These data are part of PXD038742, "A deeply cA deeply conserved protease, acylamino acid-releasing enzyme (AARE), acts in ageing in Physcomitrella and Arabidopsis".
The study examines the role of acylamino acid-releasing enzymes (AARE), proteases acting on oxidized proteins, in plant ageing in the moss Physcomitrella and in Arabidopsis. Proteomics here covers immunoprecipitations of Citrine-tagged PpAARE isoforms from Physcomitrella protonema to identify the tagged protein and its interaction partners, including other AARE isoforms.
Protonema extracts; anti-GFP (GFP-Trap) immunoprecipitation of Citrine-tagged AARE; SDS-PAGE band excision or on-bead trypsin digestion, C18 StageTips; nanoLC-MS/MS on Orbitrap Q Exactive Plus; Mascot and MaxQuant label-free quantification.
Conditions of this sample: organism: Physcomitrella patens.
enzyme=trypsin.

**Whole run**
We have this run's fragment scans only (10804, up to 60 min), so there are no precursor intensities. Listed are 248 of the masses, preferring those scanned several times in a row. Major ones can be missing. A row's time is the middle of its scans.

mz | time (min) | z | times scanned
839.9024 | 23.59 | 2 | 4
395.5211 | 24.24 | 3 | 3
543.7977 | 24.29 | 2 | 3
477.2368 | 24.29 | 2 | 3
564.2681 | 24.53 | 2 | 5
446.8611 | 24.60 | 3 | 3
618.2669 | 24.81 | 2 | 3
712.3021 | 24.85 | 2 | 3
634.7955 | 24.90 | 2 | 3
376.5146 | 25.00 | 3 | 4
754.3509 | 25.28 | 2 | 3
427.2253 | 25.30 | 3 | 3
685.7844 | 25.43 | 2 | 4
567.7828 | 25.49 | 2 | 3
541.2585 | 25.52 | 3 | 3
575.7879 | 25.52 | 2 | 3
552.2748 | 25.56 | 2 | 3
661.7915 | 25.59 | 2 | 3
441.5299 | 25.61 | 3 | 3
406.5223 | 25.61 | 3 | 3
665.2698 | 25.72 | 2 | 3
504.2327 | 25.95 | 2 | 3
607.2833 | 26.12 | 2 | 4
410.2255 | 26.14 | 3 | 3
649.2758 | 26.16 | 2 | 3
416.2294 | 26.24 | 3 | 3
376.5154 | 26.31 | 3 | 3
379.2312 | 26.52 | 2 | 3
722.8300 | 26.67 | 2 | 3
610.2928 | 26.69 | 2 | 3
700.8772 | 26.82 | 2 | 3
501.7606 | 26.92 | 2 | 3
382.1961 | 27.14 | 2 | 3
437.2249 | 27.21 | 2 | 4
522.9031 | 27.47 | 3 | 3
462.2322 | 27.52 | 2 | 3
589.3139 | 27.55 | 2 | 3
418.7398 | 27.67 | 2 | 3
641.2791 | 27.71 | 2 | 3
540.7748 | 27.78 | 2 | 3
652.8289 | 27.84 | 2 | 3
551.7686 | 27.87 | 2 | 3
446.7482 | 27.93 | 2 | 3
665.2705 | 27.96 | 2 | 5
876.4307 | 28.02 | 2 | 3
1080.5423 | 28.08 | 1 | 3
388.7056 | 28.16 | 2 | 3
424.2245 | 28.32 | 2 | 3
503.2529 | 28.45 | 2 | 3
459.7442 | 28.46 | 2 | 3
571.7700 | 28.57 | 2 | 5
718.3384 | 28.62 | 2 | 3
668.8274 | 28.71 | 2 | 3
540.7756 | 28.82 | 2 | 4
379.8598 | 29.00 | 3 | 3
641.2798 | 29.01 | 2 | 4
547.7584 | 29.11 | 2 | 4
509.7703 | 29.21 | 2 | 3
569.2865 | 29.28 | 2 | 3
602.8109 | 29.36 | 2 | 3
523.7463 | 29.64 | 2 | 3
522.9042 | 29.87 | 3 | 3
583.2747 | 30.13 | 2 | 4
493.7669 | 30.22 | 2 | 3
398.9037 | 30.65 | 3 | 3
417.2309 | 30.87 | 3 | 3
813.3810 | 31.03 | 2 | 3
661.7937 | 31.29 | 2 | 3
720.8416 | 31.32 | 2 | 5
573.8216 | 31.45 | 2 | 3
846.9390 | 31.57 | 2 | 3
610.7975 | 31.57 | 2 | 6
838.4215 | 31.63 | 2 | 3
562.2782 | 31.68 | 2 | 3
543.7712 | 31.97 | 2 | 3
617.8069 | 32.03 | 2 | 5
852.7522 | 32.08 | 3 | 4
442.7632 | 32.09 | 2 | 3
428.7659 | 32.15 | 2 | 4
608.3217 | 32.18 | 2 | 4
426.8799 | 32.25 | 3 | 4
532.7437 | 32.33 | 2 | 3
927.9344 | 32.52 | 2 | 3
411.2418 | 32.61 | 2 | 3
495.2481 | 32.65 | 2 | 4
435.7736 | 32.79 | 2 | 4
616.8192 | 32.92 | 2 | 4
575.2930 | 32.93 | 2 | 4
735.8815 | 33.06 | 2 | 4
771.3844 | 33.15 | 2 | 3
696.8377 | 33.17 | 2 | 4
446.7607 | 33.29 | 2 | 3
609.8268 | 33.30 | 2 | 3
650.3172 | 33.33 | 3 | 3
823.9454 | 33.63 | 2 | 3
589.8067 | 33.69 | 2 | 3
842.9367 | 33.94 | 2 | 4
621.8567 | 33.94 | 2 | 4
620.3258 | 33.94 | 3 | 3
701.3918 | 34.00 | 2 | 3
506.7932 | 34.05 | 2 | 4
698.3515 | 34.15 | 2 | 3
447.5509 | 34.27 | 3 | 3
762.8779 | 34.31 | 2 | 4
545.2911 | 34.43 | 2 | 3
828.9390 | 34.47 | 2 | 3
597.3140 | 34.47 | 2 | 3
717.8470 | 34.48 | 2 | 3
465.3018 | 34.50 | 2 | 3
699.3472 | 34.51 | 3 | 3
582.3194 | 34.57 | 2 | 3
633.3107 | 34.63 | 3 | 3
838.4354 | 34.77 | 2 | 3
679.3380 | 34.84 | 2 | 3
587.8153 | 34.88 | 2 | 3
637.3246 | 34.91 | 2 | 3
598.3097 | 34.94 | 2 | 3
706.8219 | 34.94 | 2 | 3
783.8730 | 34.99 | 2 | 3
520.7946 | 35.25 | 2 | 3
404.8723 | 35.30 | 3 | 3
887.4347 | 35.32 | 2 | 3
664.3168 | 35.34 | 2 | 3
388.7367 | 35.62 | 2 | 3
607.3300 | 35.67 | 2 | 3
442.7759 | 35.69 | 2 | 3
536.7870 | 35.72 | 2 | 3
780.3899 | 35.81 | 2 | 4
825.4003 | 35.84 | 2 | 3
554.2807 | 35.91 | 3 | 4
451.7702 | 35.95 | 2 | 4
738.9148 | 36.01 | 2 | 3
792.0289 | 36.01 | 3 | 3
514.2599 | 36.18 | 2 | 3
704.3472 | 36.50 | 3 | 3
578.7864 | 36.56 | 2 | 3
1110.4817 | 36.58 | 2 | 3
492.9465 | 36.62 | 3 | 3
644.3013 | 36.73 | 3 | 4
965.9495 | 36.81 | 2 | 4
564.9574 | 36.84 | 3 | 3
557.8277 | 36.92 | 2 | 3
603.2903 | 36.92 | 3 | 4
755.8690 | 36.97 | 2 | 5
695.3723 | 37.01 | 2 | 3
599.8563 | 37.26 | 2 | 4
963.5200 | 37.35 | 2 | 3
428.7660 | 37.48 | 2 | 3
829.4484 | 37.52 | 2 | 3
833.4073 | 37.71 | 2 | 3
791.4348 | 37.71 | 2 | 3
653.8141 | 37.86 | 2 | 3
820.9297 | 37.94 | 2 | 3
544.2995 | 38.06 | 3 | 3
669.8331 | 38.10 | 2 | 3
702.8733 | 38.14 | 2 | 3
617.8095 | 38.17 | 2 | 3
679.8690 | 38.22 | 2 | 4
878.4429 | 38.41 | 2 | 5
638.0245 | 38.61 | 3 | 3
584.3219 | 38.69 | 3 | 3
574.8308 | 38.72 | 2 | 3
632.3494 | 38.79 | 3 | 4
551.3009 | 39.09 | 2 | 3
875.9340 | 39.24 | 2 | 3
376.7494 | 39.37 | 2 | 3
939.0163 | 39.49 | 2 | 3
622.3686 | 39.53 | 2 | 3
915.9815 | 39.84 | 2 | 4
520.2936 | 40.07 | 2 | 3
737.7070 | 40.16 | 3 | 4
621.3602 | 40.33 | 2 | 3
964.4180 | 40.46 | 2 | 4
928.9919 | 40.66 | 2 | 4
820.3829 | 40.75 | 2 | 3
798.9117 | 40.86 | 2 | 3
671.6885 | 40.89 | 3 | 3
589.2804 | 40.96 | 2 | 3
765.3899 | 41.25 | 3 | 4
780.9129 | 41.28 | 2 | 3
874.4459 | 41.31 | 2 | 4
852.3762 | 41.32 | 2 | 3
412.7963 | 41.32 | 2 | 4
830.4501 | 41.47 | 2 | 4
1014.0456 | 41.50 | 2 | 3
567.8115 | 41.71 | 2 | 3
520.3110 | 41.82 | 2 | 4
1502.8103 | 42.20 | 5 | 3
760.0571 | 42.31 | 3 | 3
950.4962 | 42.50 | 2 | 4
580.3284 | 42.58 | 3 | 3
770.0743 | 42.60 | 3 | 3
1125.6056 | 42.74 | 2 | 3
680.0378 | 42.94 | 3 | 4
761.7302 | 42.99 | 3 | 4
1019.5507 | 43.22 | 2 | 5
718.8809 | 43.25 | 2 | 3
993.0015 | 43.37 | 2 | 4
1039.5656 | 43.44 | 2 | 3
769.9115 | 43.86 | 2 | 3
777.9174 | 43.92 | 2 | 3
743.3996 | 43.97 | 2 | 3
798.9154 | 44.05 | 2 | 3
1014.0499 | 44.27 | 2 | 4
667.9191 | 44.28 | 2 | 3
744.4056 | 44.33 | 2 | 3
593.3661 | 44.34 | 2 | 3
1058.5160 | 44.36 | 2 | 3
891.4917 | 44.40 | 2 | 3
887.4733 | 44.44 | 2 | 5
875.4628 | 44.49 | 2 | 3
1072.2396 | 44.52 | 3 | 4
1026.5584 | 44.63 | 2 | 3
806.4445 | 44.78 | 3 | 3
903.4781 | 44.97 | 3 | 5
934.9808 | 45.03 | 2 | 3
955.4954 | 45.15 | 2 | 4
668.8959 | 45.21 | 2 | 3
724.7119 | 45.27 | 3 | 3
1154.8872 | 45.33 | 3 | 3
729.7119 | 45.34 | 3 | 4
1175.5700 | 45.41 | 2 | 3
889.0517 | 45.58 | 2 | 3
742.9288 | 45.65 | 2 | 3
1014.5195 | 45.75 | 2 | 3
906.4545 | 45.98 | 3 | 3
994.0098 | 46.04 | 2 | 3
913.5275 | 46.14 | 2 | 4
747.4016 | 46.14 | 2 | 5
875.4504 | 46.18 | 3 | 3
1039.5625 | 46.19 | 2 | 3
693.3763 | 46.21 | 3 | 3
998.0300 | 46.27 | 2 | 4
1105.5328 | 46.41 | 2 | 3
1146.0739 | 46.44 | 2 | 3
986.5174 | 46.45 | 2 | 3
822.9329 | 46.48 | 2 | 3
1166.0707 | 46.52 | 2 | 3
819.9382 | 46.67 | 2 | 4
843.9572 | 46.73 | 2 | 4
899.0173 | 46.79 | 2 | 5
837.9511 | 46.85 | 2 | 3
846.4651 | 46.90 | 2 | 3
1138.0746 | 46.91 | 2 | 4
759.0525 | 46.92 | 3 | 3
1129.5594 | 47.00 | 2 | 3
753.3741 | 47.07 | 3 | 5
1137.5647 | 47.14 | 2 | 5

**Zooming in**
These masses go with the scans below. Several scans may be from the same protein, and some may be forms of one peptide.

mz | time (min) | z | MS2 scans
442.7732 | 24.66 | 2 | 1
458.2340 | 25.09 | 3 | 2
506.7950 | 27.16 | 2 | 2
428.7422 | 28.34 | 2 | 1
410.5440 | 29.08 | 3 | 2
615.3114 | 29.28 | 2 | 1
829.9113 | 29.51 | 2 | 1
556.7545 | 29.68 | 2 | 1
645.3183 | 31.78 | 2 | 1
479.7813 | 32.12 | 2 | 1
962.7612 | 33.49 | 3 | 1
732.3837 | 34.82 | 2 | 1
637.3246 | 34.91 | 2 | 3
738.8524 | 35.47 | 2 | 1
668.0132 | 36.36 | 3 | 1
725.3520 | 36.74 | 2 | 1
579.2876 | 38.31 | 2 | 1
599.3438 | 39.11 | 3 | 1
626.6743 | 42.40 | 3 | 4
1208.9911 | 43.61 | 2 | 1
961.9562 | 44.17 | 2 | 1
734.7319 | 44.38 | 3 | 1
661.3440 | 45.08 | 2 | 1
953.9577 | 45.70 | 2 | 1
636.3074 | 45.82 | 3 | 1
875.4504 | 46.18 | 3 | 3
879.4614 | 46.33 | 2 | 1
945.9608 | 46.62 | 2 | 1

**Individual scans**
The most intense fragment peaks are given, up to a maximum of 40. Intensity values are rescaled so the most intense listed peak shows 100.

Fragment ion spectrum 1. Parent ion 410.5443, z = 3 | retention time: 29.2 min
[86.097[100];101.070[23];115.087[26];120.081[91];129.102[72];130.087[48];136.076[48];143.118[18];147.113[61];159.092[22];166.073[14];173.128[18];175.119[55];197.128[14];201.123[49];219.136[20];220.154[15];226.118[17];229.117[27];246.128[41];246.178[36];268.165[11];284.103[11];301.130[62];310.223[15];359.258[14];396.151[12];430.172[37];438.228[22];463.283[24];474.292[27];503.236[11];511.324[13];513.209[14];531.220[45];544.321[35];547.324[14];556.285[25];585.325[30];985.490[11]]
Ion assignments:
ion	m/z
imm. L/I	86.10
imm. Q	101.07
y1-H2O	129.10
y1-NH3	130.09
imm. Y	136.08
y1	147.11
internal-DI-CO	201.12
internal-PQ	226.12
internal-DI	229.12
y2	246.18
b2	301.13
b3	430.17
y4	474.29
b4-H2O	513.21
b4	531.22
y5-NH3	585.33
Candidates:
1) YHETPQDIVK (0.99)

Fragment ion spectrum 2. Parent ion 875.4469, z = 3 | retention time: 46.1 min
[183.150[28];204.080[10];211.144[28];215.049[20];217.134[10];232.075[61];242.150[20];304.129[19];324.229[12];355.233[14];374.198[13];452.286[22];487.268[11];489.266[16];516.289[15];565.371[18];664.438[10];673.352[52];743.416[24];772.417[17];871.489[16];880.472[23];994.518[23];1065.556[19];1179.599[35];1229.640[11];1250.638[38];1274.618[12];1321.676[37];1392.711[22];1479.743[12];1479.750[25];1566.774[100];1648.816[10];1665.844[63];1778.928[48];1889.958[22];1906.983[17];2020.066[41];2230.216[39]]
Ion assignments:
ion	m/z
internal-PI-CO	183.15
a2	204.08
internal-PI	211.14
b2	232.08
internal-LQ	242.15
internal-PIL	324.23
internal-ILQ	355.23
internal-PILQ	452.29
y4	516.29
internal-PILQL	565.37
internal-PILQLV	664.44
y6	743.42
y7	880.47
y8	994.52
y9	1065.56
y10	1179.60
y11	1250.64
y12	1321.68
y13	1392.71
y14	1479.74
y15	1566.77
y16-NH3	1648.82
y16	1665.84
y17	1778.93
y18-NH3	1889.96
y18	1906.98
y19	2020.07
y21	2230.22
Candidates:
1) AC[+57.0215]YPILQLVSSAAANANHNLNLNR (0.99)

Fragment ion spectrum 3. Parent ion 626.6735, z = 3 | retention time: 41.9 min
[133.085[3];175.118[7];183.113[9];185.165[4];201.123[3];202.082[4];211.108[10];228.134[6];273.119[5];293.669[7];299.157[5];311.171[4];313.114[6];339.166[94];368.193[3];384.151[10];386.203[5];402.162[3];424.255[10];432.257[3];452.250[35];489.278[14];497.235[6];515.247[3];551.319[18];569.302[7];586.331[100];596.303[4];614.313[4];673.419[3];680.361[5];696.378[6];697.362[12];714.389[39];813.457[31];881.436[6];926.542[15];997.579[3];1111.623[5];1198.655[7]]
Ion assignments: -
Candidates: none found

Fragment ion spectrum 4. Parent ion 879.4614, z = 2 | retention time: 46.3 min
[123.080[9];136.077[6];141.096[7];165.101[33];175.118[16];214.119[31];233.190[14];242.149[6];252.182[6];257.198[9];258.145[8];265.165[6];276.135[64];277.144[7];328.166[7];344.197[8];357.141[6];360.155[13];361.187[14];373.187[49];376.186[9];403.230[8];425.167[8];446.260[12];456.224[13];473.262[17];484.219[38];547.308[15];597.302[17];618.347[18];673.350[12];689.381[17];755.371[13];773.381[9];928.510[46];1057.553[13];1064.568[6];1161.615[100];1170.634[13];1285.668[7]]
Ion assignments:
ion	m/z
y2-H2O	258.15
a3	328.17
internal-PDF	360.16
internal-PFQ	373.19
internal-DFI	376.19
y4	446.26
a4	456.22
b4	484.22
y5	547.31
b5	597.30
y6	618.35
y7	689.38
y10	1064.57
y11	1161.62
Candidates:
1) [-17.0265]-QPFQLPDFIAATGIEK (0.90)

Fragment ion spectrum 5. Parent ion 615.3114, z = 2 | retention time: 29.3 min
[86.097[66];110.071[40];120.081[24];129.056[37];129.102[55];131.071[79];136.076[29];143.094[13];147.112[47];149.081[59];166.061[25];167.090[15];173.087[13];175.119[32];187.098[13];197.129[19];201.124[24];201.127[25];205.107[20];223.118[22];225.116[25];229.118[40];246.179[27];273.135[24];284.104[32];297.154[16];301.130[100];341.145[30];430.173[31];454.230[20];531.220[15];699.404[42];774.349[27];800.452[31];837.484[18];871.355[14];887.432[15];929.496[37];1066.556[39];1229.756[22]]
Same neutral mass as scan 1, in a different charge state and at about the same time. Shared peaks include that scan's b2, b3, b4, y1 and y2.
Ion assignments:
ion	m/z
imm. L/I	86.10
imm. H	110.07
y1-H2O	129.10
imm. Y	136.08
y1	147.11
internal-DI-CO	201.12
internal-DI	229.12
y2	246.18
a2	273.14
b2	301.13
internal-PQD	341.15
b3	430.17
internal-PQDI	454.23
b4	531.22
y6	699.40
y7	800.45
b7	871.36
y8	929.50
y9	1066.56
Candidates:
1) YHETPQDIVK (0.99)

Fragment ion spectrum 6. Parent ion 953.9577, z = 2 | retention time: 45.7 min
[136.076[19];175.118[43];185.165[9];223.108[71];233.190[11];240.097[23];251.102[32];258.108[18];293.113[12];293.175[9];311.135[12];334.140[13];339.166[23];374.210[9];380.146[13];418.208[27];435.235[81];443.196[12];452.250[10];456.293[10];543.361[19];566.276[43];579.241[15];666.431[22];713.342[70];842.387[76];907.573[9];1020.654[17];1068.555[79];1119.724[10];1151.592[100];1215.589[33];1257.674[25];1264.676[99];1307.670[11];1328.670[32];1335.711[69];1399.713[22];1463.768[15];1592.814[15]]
Ion assignments:
ion	m/z
imm. Y	136.08
y1	175.12
a2	223.11
internal-EQ-H2O	240.10
b2	251.10
internal-EQ	258.11
internal-YE	293.11
internal-LM[+15.9949]I	374.21
b3	380.15
y3-NH3	418.21
y3	435.24
y4	566.28
b5	579.24
y5	713.34
y6	842.39
y8	1068.56
y9-CH4SO	1151.59
y9	1215.59
y10-CH4SO	1264.68
y10	1328.67
y11-CH4SO	1335.71
y11	1399.71
y12-CH4SO	1463.77
y13-CH4SO	1592.81
Candidates:
1) SYEQALM[+15.9949]ILEFMPYR (0.99)

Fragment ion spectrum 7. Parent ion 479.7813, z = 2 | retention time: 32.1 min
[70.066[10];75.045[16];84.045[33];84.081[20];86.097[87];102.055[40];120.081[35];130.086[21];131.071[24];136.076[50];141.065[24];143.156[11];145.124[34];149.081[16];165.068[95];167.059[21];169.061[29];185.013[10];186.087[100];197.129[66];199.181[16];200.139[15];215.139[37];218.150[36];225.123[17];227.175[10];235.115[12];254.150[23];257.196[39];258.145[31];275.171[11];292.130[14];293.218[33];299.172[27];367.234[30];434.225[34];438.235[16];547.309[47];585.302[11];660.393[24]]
Ion assignments:
ion	m/z
imm. E-H2O	84.05
imm. K-NH3	84.08
imm. L/I	86.10
imm. E	102.06
y1-NH3	130.09
b2-NH3	169.06
b2	186.09
y2-H2O	200.14
y2	218.15
b3	299.17
y4	434.23
y5	547.31
y6	660.39
Candidates:
1) ANLIISEAK (0.99)

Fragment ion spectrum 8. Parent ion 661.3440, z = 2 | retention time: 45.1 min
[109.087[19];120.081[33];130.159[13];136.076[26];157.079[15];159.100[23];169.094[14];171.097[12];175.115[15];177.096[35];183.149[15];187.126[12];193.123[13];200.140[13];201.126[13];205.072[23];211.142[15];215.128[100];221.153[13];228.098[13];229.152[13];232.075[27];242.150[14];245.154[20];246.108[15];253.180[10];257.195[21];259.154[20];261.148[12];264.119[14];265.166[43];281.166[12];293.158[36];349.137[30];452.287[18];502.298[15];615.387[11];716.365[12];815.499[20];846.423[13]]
Ion assignments:
ion	m/z
imm. Y	136.08
b2	232.08
y3-H2O	246.11
y3	264.12
b7	846.42
Candidates:
1) AC[+57.0215]YPILQLVSSA (0.55)

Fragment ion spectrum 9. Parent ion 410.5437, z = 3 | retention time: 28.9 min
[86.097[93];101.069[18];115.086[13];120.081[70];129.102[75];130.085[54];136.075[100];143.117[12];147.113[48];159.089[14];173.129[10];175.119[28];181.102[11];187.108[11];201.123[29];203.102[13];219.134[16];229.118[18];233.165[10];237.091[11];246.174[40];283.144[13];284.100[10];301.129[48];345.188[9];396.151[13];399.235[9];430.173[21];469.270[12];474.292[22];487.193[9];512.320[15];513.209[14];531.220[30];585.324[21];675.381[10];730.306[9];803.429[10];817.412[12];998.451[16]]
Same neutral mass as scan 5, at another charge and at about the same time. The peaks in common include scan 5's b2, b3, b4 and y1.
Ion assignments:
ion	m/z
imm. L/I	86.10
y1-H2O	129.10
y1-NH3	130.09
imm. Y	136.08
y1	147.11
internal-DI-CO	201.12
internal-DI	229.12
b2	301.13
b3	430.17
y4	474.29
b4-H2O	513.21
b4	531.22
y5-NH3	585.32
Candidates:
1) YHETPQDIVK (0.99)

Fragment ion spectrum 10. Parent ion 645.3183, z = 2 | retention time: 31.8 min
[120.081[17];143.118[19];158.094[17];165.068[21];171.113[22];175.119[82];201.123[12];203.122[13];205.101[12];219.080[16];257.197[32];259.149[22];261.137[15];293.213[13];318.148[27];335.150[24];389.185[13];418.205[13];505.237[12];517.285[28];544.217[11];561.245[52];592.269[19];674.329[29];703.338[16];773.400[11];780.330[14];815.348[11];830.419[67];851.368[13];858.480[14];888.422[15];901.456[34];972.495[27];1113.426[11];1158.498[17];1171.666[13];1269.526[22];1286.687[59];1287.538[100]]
Ion assignments:
ion	m/z
a2	143.12
y1-NH3	158.09
b2	171.11
y1	175.12
internal-M[+15.9949]A	219.08
b3	318.15
y2	335.15
b4	389.19
y4-NH3	544.22
y4	561.25
y5	674.33
y6	773.40
y7	830.42
y8	901.46
y9	972.50
Candidates:
1) AVM[+15.9949]AAGVIPEC[+57.0215]R (0.99)

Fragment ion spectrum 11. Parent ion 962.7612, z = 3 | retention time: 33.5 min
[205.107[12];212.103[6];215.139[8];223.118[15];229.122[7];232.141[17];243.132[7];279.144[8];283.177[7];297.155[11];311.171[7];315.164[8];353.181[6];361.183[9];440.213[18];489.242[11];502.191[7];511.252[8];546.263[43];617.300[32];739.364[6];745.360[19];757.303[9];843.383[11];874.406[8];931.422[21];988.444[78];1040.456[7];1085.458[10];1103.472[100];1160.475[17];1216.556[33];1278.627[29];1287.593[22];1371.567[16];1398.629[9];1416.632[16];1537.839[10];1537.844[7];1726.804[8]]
Ion assignments:
ion	m/z
internal-PGG	212.10
a2	215.14
y2	232.14
b2	243.13
internal-PGGV	311.17
y3	361.18
b4-H2O	440.21
y5	489.24
internal-PGGVEA	511.25
y6	546.26
y7	617.30
y8	745.36
b8	843.38
y9	874.41
y10	931.42
y11	988.44
y12-H2O	1085.46
y12	1103.47
b11	1160.48
y13	1216.56
y14	1287.59
b14	1371.57
y15-H2O	1398.63
y15	1416.63
y19	1726.80
Candidates:
1) EISQNGDVSDDPGGVEAIDGGEQAGGAEGR (0.99)

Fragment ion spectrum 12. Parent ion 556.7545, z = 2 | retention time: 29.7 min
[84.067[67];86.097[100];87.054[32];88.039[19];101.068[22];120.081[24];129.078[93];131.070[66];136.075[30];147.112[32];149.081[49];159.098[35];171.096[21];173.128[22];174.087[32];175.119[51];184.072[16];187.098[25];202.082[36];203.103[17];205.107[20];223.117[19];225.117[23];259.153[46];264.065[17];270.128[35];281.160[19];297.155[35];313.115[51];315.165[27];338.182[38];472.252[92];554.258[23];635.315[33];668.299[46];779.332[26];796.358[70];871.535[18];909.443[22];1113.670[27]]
Ion assignments:
ion	m/z
imm. F	120.08
imm. Y	136.08
y1	175.12
b3-H2O	313.12
y4	472.25
y5	635.32
Candidates:
1) ESNFYPAER (0.90)

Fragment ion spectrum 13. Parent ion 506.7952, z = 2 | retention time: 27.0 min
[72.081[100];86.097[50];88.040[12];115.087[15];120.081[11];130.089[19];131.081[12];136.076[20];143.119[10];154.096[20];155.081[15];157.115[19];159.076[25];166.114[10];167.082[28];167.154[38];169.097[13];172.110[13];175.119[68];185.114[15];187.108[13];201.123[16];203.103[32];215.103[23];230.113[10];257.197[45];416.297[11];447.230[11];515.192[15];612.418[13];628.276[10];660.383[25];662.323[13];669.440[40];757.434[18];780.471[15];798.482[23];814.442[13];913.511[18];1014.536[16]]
Ion assignments:
ion	m/z
imm. V	72.08
imm. L/I	86.10
imm. D	88.04
internal-GP	155.08
y1	175.12
a2	187.11
b2	215.10
y3	416.30
y5	612.42
y6	669.44
y7-H2O	780.47
y7	798.48
y8	913.51
Candidates:
1) VDEGPVLKR (0.99)

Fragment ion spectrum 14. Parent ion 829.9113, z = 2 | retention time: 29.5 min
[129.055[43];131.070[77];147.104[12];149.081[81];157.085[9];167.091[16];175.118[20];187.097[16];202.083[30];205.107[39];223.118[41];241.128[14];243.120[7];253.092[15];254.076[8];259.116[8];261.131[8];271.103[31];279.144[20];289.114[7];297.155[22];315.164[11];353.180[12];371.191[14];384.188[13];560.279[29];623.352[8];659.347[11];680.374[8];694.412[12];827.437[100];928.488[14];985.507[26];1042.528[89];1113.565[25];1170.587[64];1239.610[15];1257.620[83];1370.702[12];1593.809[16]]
Ion assignments:
ion	m/z
y1	175.12
b2	202.08
b3-H2O	271.10
b3	289.11
b4-H2O	384.19
y6	560.28
y7	659.35
y9	827.44
y10	928.49
y11	985.51
y12	1042.53
y13	1113.57
y14	1170.59
y15-H2O	1239.61
y15	1257.62
y16	1370.70
Candidates:
1) NSSLSGAGGTPAVGGAAER (0.99)

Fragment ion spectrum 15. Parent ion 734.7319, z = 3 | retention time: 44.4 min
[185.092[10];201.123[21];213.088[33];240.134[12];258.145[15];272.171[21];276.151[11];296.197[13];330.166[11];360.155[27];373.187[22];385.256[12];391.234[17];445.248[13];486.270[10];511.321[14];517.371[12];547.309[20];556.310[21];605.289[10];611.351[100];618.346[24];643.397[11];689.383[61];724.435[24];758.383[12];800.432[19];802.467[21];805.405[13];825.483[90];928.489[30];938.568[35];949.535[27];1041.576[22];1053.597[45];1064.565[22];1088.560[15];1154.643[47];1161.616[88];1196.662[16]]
Against scan 4, this peptide measures about 444.27 Da heavier. Shared peaks include that scan's y5, y6, y7, y10 and y11. Shifted by that mass: that scan's b4 to 928.49 (b8 here), b5 to 1041.58 (b9 here).
Ion assignments:
ion	m/z
y2-H2O	258.15
internal-PDF	360.16
internal-QPF	373.19
internal-PFQL	486.27
y5	547.31
b5	556.31
y6	618.35
y7	689.38
b7	800.43
y8	802.47
b8	928.49
y9	949.54
b9	1041.58
y10	1064.57
y11	1161.62
Candidates:
1) GIEKQPFQLPDFIAATGIEK (0.99)
Further peaks fit a co-eluting peptide: LSLTDITIPELPR [z=2] - b2 201.12, y2 272.17, y3 385.26, y5 611.35, y6 724.44, y7 825.48, y8 938.57, y9 1053.60, y10 1154.64

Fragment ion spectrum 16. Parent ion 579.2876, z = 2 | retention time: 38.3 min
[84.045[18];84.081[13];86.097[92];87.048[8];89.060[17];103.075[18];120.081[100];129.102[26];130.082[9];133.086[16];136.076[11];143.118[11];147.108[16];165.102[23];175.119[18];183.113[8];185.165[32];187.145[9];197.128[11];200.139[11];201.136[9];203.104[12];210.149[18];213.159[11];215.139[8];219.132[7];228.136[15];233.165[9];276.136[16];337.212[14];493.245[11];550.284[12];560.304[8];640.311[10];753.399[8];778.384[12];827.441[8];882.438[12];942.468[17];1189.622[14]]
Ion assignments:
ion	m/z
imm. E-H2O	84.05
imm. K-NH3	84.08
imm. L/I	86.10
imm. F	120.08
y1-H2O	129.10
b2	276.14
y4	493.25
y5	640.31
y6	753.40
y7	882.44
Candidates:
1) FQELFSQMK (0.99)

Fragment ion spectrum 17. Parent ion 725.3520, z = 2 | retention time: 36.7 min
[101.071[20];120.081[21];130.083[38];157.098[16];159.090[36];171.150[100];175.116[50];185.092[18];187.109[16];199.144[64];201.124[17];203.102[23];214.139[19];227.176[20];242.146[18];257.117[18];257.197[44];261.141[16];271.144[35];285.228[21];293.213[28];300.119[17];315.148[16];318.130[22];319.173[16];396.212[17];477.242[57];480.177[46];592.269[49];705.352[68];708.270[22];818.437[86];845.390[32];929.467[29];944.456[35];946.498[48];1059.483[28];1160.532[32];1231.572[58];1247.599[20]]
Ion assignments:
ion	m/z
imm. Q	101.07
imm. W	159.09
y1	175.12
b2-H2O	185.09
b2	203.10
b3-H2O	300.12
b3	318.13
y5	477.24
y6	592.27
y7	705.35
y8	818.44
y9-NH3	929.47
y9	946.50
y11	1247.60
Candidates:
1) TTDWQLIDSGSAR (0.99)

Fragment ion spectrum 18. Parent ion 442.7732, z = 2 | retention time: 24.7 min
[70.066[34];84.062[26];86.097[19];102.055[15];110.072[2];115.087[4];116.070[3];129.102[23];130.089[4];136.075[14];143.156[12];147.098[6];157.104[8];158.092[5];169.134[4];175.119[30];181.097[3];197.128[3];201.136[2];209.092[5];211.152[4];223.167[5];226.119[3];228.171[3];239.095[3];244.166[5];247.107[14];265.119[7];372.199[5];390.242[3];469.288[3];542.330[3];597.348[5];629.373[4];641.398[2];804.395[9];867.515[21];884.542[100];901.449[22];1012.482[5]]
Ion assignments:
ion	m/z
imm. L/I	86.10
y1-NH3	158.09
y1	175.12
b4	469.29
b5	597.35
y5	629.37
p	884.54
Candidates:
1) RVVNQIR (0.80)

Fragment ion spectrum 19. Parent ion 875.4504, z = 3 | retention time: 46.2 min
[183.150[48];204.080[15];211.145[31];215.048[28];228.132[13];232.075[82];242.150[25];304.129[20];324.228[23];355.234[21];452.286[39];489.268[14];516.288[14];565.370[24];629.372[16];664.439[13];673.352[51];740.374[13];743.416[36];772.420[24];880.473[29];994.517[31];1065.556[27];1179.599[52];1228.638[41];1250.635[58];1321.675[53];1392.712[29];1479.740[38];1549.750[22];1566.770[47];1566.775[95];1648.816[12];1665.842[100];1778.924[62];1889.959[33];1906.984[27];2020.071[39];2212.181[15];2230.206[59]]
The same precursor as scan 2 and at about the same time. The peaks in common include that scan's y13, y14, y15, y16, y17, y18, y19 and y21.
Ion assignments:
ion	m/z
internal-PI-CO	183.15
a2	204.08
internal-PI	211.15
b2	232.08
internal-LQ	242.15
internal-PIL	324.23
internal-ILQ	355.23
internal-PILQ	452.29
y4	516.29
internal-PILQL	565.37
y5	629.37
internal-PILQLV	664.44
y14²⁺	740.37
y6	743.42
y7	880.47
y8	994.52
y9	1065.56
y10	1179.60
y11	1250.64
y12	1321.68
y13	1392.71
y14	1479.74
y15-NH3	1549.75
y15	1566.78
y16-NH3	1648.82
y16	1665.84
y17	1778.92
y18-NH3	1889.96
y18	1906.98
y19	2020.07
y21-H2O	2212.18
y21	2230.21
Candidates:
1) AC[+57.0215]YPILQLVSSAAANANHNLNLNR (0.99)

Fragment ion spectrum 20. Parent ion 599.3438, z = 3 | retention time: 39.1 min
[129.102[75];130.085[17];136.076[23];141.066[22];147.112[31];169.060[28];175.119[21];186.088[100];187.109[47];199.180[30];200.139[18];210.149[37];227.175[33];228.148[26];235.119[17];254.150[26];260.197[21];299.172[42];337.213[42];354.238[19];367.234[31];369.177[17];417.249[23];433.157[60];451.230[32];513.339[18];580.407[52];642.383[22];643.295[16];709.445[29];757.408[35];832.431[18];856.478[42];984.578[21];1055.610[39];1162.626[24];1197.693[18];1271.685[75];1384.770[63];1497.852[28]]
Compared with scan 7, the neutral mass is about 837.46 Da heavier. Recurring here: that scan's b2 and b3. Moved by the same mass: that scan's y2 to 1055.61 (y10 here), y4 to 1271.69 (y12 here), y5 to 1384.77 (y13 here), y6 to 1497.85 (y14 here).
Ion assignments:
ion	m/z
y1-H2O	129.10
y1-NH3	130.09
y1	147.11
b2-NH3	169.06
b2	186.09
internal-LI-CO	199.18
internal-AK	200.14
internal-LI	227.18
internal-GPV	254.15
y2	260.20
b3	299.17
internal-GPVL	367.23
y5	513.34
y6	642.38
y7	757.41
y8	856.48
y9	984.58
y10	1055.61
y12	1271.69
y13	1384.77
y14	1497.85
Candidates:
1) ANLIISEAKVDEGPVLK (0.99)

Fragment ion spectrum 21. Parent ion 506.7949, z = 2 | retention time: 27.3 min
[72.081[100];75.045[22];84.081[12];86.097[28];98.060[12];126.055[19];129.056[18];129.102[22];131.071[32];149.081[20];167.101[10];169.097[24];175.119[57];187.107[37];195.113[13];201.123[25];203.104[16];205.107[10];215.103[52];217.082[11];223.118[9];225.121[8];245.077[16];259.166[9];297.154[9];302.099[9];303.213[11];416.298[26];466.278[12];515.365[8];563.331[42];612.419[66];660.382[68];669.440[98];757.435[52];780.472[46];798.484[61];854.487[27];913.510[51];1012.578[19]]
Same precursor as scan 13 and at about the same time. The peaks in common include scan 13's b2, y1, y3, y5, y6, y7 and y8.
Ion assignments:
ion	m/z
imm. V	72.08
imm. K-NH3	84.08
imm. L/I	86.10
y1	175.12
a2	187.11
b2	215.10
internal-DE-CO	217.08
internal-DE	245.08
internal-DEG	302.10
y2	303.21
y3	416.30
y4	515.37
y5	612.42
y6	669.44
y7-H2O	780.47
y7	798.48
y8	913.51
p	1012.58
Candidates:
1) VDEGPVLKR (0.99)

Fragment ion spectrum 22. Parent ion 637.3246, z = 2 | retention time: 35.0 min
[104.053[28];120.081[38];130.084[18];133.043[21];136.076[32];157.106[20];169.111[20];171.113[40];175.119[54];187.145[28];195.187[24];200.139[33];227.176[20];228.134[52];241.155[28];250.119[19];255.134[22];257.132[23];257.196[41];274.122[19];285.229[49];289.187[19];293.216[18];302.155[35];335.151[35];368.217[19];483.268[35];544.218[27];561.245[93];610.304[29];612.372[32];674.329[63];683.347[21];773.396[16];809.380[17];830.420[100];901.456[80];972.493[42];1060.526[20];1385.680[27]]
Relative to scan 10, the neutral mass is about 15.99 Da lighter. Recurring here: scan 10's y1, y2, y4, y5, y6, y7, y8 and y9. Moved by the same mass: scan 10's b3 to 302.16.
Ion assignments:
ion	m/z
imm. M	104.05
imm. C(cam)	133.04
b2	171.11
y1	175.12
internal-AGV	228.13
internal-MAA	274.12
b3	302.16
y2	335.15
y4-NH3	544.22
y4	561.25
y5	674.33
y6	773.40
y7	830.42
y8	901.46
y9	972.49
Candidates:
1) AVMAAGVIPEC[+57.0215]R (0.99)

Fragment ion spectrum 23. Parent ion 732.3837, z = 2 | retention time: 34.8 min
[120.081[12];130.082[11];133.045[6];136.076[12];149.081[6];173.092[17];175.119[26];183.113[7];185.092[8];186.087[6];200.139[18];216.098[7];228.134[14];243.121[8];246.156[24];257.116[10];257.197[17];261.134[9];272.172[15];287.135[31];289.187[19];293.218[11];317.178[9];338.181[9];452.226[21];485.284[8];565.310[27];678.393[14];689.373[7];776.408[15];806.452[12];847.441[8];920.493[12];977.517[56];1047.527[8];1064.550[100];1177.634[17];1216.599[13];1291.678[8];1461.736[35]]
Ion assignments:
ion	m/z
imm. Y	136.08
b2	173.09
y1	175.12
internal-AN	186.09
internal-NL-CO	200.14
internal-NL	228.13
b3	287.14
y2	338.18
y3	452.23
y4	565.31
y5	678.39
y6	806.45
y7	920.49
y8	977.52
y9-NH3	1047.53
y9	1064.55
y10	1177.63
y11	1291.68
Candidates:
1) TANLSGNQIINYR (0.99)

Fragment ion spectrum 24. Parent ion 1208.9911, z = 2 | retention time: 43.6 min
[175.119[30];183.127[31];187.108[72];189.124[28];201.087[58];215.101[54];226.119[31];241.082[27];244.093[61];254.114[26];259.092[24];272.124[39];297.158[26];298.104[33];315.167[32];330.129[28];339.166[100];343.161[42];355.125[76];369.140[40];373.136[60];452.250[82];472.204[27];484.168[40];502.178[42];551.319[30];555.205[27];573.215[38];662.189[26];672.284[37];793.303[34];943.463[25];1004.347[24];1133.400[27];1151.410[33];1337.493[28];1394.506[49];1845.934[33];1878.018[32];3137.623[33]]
Ion assignments:
ion	m/z
y2	189.12
b2	201.09
internal-GAD	244.09
b3-H2O	254.11
b3	272.12
a4	315.17
internal-AEE	330.13
b4	343.16
internal-EGAD	373.14
b10	1004.35
b11-H2O	1133.40
b11	1151.41
b12	1337.49
b13	1394.51
Candidates:
1) EAAASNDDDDFWGYAEEGADVGL (0.90)

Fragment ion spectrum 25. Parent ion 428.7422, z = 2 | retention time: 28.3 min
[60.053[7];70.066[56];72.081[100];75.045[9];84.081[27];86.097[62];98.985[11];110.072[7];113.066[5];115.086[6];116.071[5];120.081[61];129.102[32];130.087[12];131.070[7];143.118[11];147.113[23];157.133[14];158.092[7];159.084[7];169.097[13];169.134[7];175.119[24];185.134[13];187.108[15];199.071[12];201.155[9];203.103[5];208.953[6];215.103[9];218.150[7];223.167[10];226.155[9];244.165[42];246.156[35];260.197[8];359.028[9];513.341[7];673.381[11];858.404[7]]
Relative to scan 21, the neutral mass is about 156.11 Da lighter. Shared peaks include that scan's b2. Moved by the same mass: scan 21's y2 to 147.11 (y1 here), y3 to 260.20 (y2 here), y6 to 513.34 (y5 here).
Ion assignments:
ion	m/z
imm. P	70.07
imm. V	72.08
imm. K-NH3	84.08
imm. L/I	86.10
y1-H2O	129.10
y1-NH3	130.09
y1	147.11
a2	187.11
b2	215.10
y2	260.20
y5	513.34
Candidates:
1) VDEGPVLK (0.98)

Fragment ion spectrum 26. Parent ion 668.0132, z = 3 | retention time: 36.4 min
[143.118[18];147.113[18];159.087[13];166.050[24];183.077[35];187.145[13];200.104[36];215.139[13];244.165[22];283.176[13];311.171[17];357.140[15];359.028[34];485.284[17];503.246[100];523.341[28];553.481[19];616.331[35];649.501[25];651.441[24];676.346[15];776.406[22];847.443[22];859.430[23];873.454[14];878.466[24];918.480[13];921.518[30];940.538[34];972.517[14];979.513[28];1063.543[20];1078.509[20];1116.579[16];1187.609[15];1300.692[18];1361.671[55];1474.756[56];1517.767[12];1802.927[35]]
Ion assignments:
ion	m/z
y1	147.11
b2-NH3	183.08
internal-TI-CO	187.15
b2	200.10
internal-TI	215.14
internal-PSGD	357.14
y5	503.25
y6	616.33
y17²⁺	873.45
y8	878.47
y9	979.51
y10	1116.58
y13	1361.67
y14	1474.76
y18	1802.93
Candidates:
1) AQGGTILGTSHTYVLPSGDK (0.99)

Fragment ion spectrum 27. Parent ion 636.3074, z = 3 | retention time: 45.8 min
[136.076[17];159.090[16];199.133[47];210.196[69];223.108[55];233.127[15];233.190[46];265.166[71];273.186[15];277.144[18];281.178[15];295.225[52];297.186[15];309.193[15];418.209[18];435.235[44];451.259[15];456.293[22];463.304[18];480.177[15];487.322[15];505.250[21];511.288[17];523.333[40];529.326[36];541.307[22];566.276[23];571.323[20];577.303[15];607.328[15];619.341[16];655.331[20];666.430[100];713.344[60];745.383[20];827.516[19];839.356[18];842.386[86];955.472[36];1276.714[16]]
The same neutral mass as scan 6, at another charge and at about the same time. Recurring here: that scan's y3, y4, y5 and y6.
Ion assignments:
ion	m/z
imm. Y	136.08
a2	223.11
y3-NH3	418.21
y3	435.24
y4	566.28
y5	713.34
b7	839.36
y6	842.39
y7	955.47
Candidates:
1) SYEQALM[+15.9949]ILEFMPYR (0.90)

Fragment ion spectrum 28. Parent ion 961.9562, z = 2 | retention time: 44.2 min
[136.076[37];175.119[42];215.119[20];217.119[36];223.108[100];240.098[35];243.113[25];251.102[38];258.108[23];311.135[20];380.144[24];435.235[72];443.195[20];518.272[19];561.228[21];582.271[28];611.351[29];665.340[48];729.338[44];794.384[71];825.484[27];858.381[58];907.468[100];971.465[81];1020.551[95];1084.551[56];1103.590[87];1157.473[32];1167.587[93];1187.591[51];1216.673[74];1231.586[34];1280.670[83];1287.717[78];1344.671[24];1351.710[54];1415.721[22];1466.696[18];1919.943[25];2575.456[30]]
Against scan 6, this peptide measures about 16.00 Da heavier. The peaks in common include that scan's b2, b3, y1 and y3. Moved by the same mass: scan 6's y4 to 582.27, y5 to 729.34, y6 to 858.38, y8 to 1084.55, y9 to 1231.59.
Ion assignments:
ion	m/z
imm. Y	136.08
y1	175.12
a2	223.11
b2	251.10
b3	380.14
y3	435.24
y4-CH4SO	518.27
b5-H2O	561.23
y4	582.27
y5-CH4SO	665.34
y5	729.34
y6-CH4SO	794.38
y6	858.38
y7-CH4SO	907.47
y7	971.47
y8-CH4SO	1020.55
y8	1084.55
y9-CH4SO	1167.59
y9	1231.59
y10-CH4SO	1280.67
y10	1344.67
y11-CH4SO	1351.71
Candidates:
1) SYEQALM[+15.9949]ILEFM[+15.9949]PYR (0.99)

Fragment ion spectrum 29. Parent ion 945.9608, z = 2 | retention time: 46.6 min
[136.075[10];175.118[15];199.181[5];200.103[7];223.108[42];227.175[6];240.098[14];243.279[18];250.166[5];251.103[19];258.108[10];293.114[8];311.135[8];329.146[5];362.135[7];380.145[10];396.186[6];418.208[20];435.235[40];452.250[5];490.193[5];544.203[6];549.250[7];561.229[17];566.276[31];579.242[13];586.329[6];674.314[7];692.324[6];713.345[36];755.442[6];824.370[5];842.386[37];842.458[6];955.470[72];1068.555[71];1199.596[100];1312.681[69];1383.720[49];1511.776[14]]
Relative to scan 27, the neutral mass is about 15.99 Da lighter. Shared peaks include that scan's y3, y4, y5, y6 and y7.
Ion assignments:
ion	m/z
imm. Y	136.08
y1	175.12
internal-IL-CO	199.18
internal-QA	200.10
a2	223.11
internal-IL	227.18
internal-EQ-H2O	240.10
b2	251.10
internal-EQ	258.11
internal-YE	293.11
internal-EQA-H2O	311.14
internal-EQA	329.15
b3-H2O	362.14
b3	380.15
y3-NH3	418.21
y3	435.24
b4-H2O	490.19
y4-NH3	549.25
b5-H2O	561.23
y4	566.28
b5	579.24
b6-H2O	674.31
b6	692.32
y5	713.35
y6-H2O	824.37
y6	842.39
y7	955.47
y8	1068.56
y9	1199.60
y10	1312.68
y11	1383.72
y12	1511.78
Candidates:
1) SYEQALMILEFMPYR (0.99)

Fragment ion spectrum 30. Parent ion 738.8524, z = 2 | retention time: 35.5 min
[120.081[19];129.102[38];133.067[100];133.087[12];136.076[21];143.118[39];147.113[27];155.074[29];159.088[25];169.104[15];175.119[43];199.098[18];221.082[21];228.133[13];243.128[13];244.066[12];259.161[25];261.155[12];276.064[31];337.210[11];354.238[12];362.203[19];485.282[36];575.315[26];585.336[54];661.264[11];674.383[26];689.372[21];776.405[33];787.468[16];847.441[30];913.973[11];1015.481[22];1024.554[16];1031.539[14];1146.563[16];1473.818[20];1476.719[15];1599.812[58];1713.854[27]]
Ion assignments:
ion	m/z
y1-H2O	129.10
a2	143.12
y1	147.11
y2	261.16
y3	362.20
y5	575.32
y6	674.38
y7	787.47
y9	1031.54
y10	1146.56
Candidates:
1) GLC[+57.0215]DDELVNVTNK (0.99)

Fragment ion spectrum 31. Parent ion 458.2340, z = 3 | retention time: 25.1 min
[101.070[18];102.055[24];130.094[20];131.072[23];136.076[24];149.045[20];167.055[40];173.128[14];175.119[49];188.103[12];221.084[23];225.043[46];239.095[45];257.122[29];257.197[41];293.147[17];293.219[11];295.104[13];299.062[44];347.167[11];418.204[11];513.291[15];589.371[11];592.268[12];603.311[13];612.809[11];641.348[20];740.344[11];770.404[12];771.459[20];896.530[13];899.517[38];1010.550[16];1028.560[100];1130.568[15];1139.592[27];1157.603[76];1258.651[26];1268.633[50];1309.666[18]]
Ion assignments:
ion	m/z
imm. Q	101.07
imm. E	102.06
y1	175.12
a2	188.10
y4-NH3	513.29
y5-NH3	641.35
y6	771.46
y7	899.52
y8-H2O	1010.55
y8	1028.56
y9-H2O	1139.59
y9	1157.60
y10	1258.65
Candidates:
1) NTEEQIQAQRR (0.90)

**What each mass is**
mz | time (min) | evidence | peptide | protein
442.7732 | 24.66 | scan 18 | RVVNQIR (uncertain) | rpl22, if the peptide is right
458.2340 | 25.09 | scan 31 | NTEEQIQAQRR | AAA+ ATPase domain-containing protein (A9ST98)
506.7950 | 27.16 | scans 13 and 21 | VDEGPVLKR | rpl22
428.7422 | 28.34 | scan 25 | VDEGPVLK | rpl22
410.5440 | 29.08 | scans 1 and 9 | YHETPQDIVK | Plastid ribosomal protein S21 (A9TIY3)
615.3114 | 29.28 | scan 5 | YHETPQDIVK | Plastid ribosomal protein S21 (A9TIY3)
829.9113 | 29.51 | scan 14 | NSSLSGAGGTPAVGGAAER | AAA+ ATPase domain-containing protein (A9ST98)
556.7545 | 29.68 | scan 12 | ESNFYPAER | Clathrin heavy chain (A9RFW2)
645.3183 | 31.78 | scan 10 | AVM[+15.9949]AAGVIPEC[+57.0215]R | Plastid ribosomal protein S21 (A9TIY3)
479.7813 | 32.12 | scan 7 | ANLIISEAK | rpl22
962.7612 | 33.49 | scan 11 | EISQNGDVSDDPGGVEAIDGGEQAGGAEGR | PSP proline-rich domain-containing protein (A0A7I4B8Y3)
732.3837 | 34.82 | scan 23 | TANLSGNQIINYR | Clathrin heavy chain (A9RFW2)
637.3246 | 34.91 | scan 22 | AVMAAGVIPEC[+57.0215]R | Plastid ribosomal protein S21 (A9TIY3)
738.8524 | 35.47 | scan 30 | GLC[+57.0215]DDELVNVTNK | Clathrin heavy chain (A9RFW2)
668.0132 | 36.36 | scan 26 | AQGGTILGTSHTYVLPSGDK | PSP proline-rich domain-containing protein (A0A7I4B8Y3)
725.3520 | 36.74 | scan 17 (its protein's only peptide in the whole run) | TTDWQLIDSGSAR | Transducin/WD40 repeat-like superfamily protein (A0A7I4FBT6) (rests on one peptide)
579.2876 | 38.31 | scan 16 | FQELFSQMK | Clathrin heavy chain (A9RFW2)
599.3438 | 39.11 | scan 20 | ANLIISEAKVDEGPVLK | rpl22
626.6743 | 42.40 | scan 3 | no label | -
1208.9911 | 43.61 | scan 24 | EAAASNDDDDFWGYAEEGADVGL | Plastid ribosomal protein S21 (A9TIY3)
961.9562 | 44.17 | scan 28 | SYEQALM[+15.9949]ILEFM[+15.9949]PYR | rpl22
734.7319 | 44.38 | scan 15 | GIEKQPFQLPDFIAATGIEK | PSP proline-rich domain-containing protein (A0A7I4B8Y3)
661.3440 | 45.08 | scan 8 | AC[+57.0215]YPILQLVSSA (uncertain) | rpl22, if the peptide is right
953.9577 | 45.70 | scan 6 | SYEQALM[+15.9949]ILEFMPYR | rpl22
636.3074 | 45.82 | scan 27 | SYEQALM[+15.9949]ILEFMPYR | rpl22
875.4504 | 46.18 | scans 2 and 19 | AC[+57.0215]YPILQLVSSAAANANHNLNLNR | rpl22
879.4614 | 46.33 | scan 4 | [-17.0265]-QPFQLPDFIAATGIEK | PSP proline-rich domain-containing protein (A0A7I4B8Y3)
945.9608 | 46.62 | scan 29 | SYEQALMILEFMPYR | rpl22

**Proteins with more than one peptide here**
- Scans 1, 5, 9, 10, 22 and 24: 3 peptides of Plastid ribosomal protein S21 (LOC112272979, A9TIY3, Physcomitrium patens). These scans cover residues 101-112, 116-125 and 155-177 of its 177 residues.
- Scans 2, 6, 7, 13, 19, 20, 21, 25, 27, 28 and 29: 6 peptides of Large ribosomal subunit protein uL22c (rpl22, Q6YXK7, Physcomitrium patens). These scans cover residues 35-91 of its 118 residues. Scans 8 and 18 may belong here too.
- Scans 4, 11, 15 and 26: 4 peptides of PSP proline-rich domain-containing protein (LOC112294758, A0A7I4B8Y3, Physcomitrium patens). These scans cover residues 33-62, 252-271 and 514-533 of its 618 residues.
- Scans 12, 16, 23 and 30: 4 peptides of Clathrin heavy chain (LOC112293143, A9RFW2, Physcomitrium patens). These scans cover residues 151-163, 381-389, 764-772 and 938-950 of its 1712 residues.
- Scans 14 and 31: 2 peptides of AAA+ ATPase domain-containing protein (LOC112282845, A9ST98, Physcomitrium patens). These scans cover residues 195-205 and 337-355 of its 643 residues.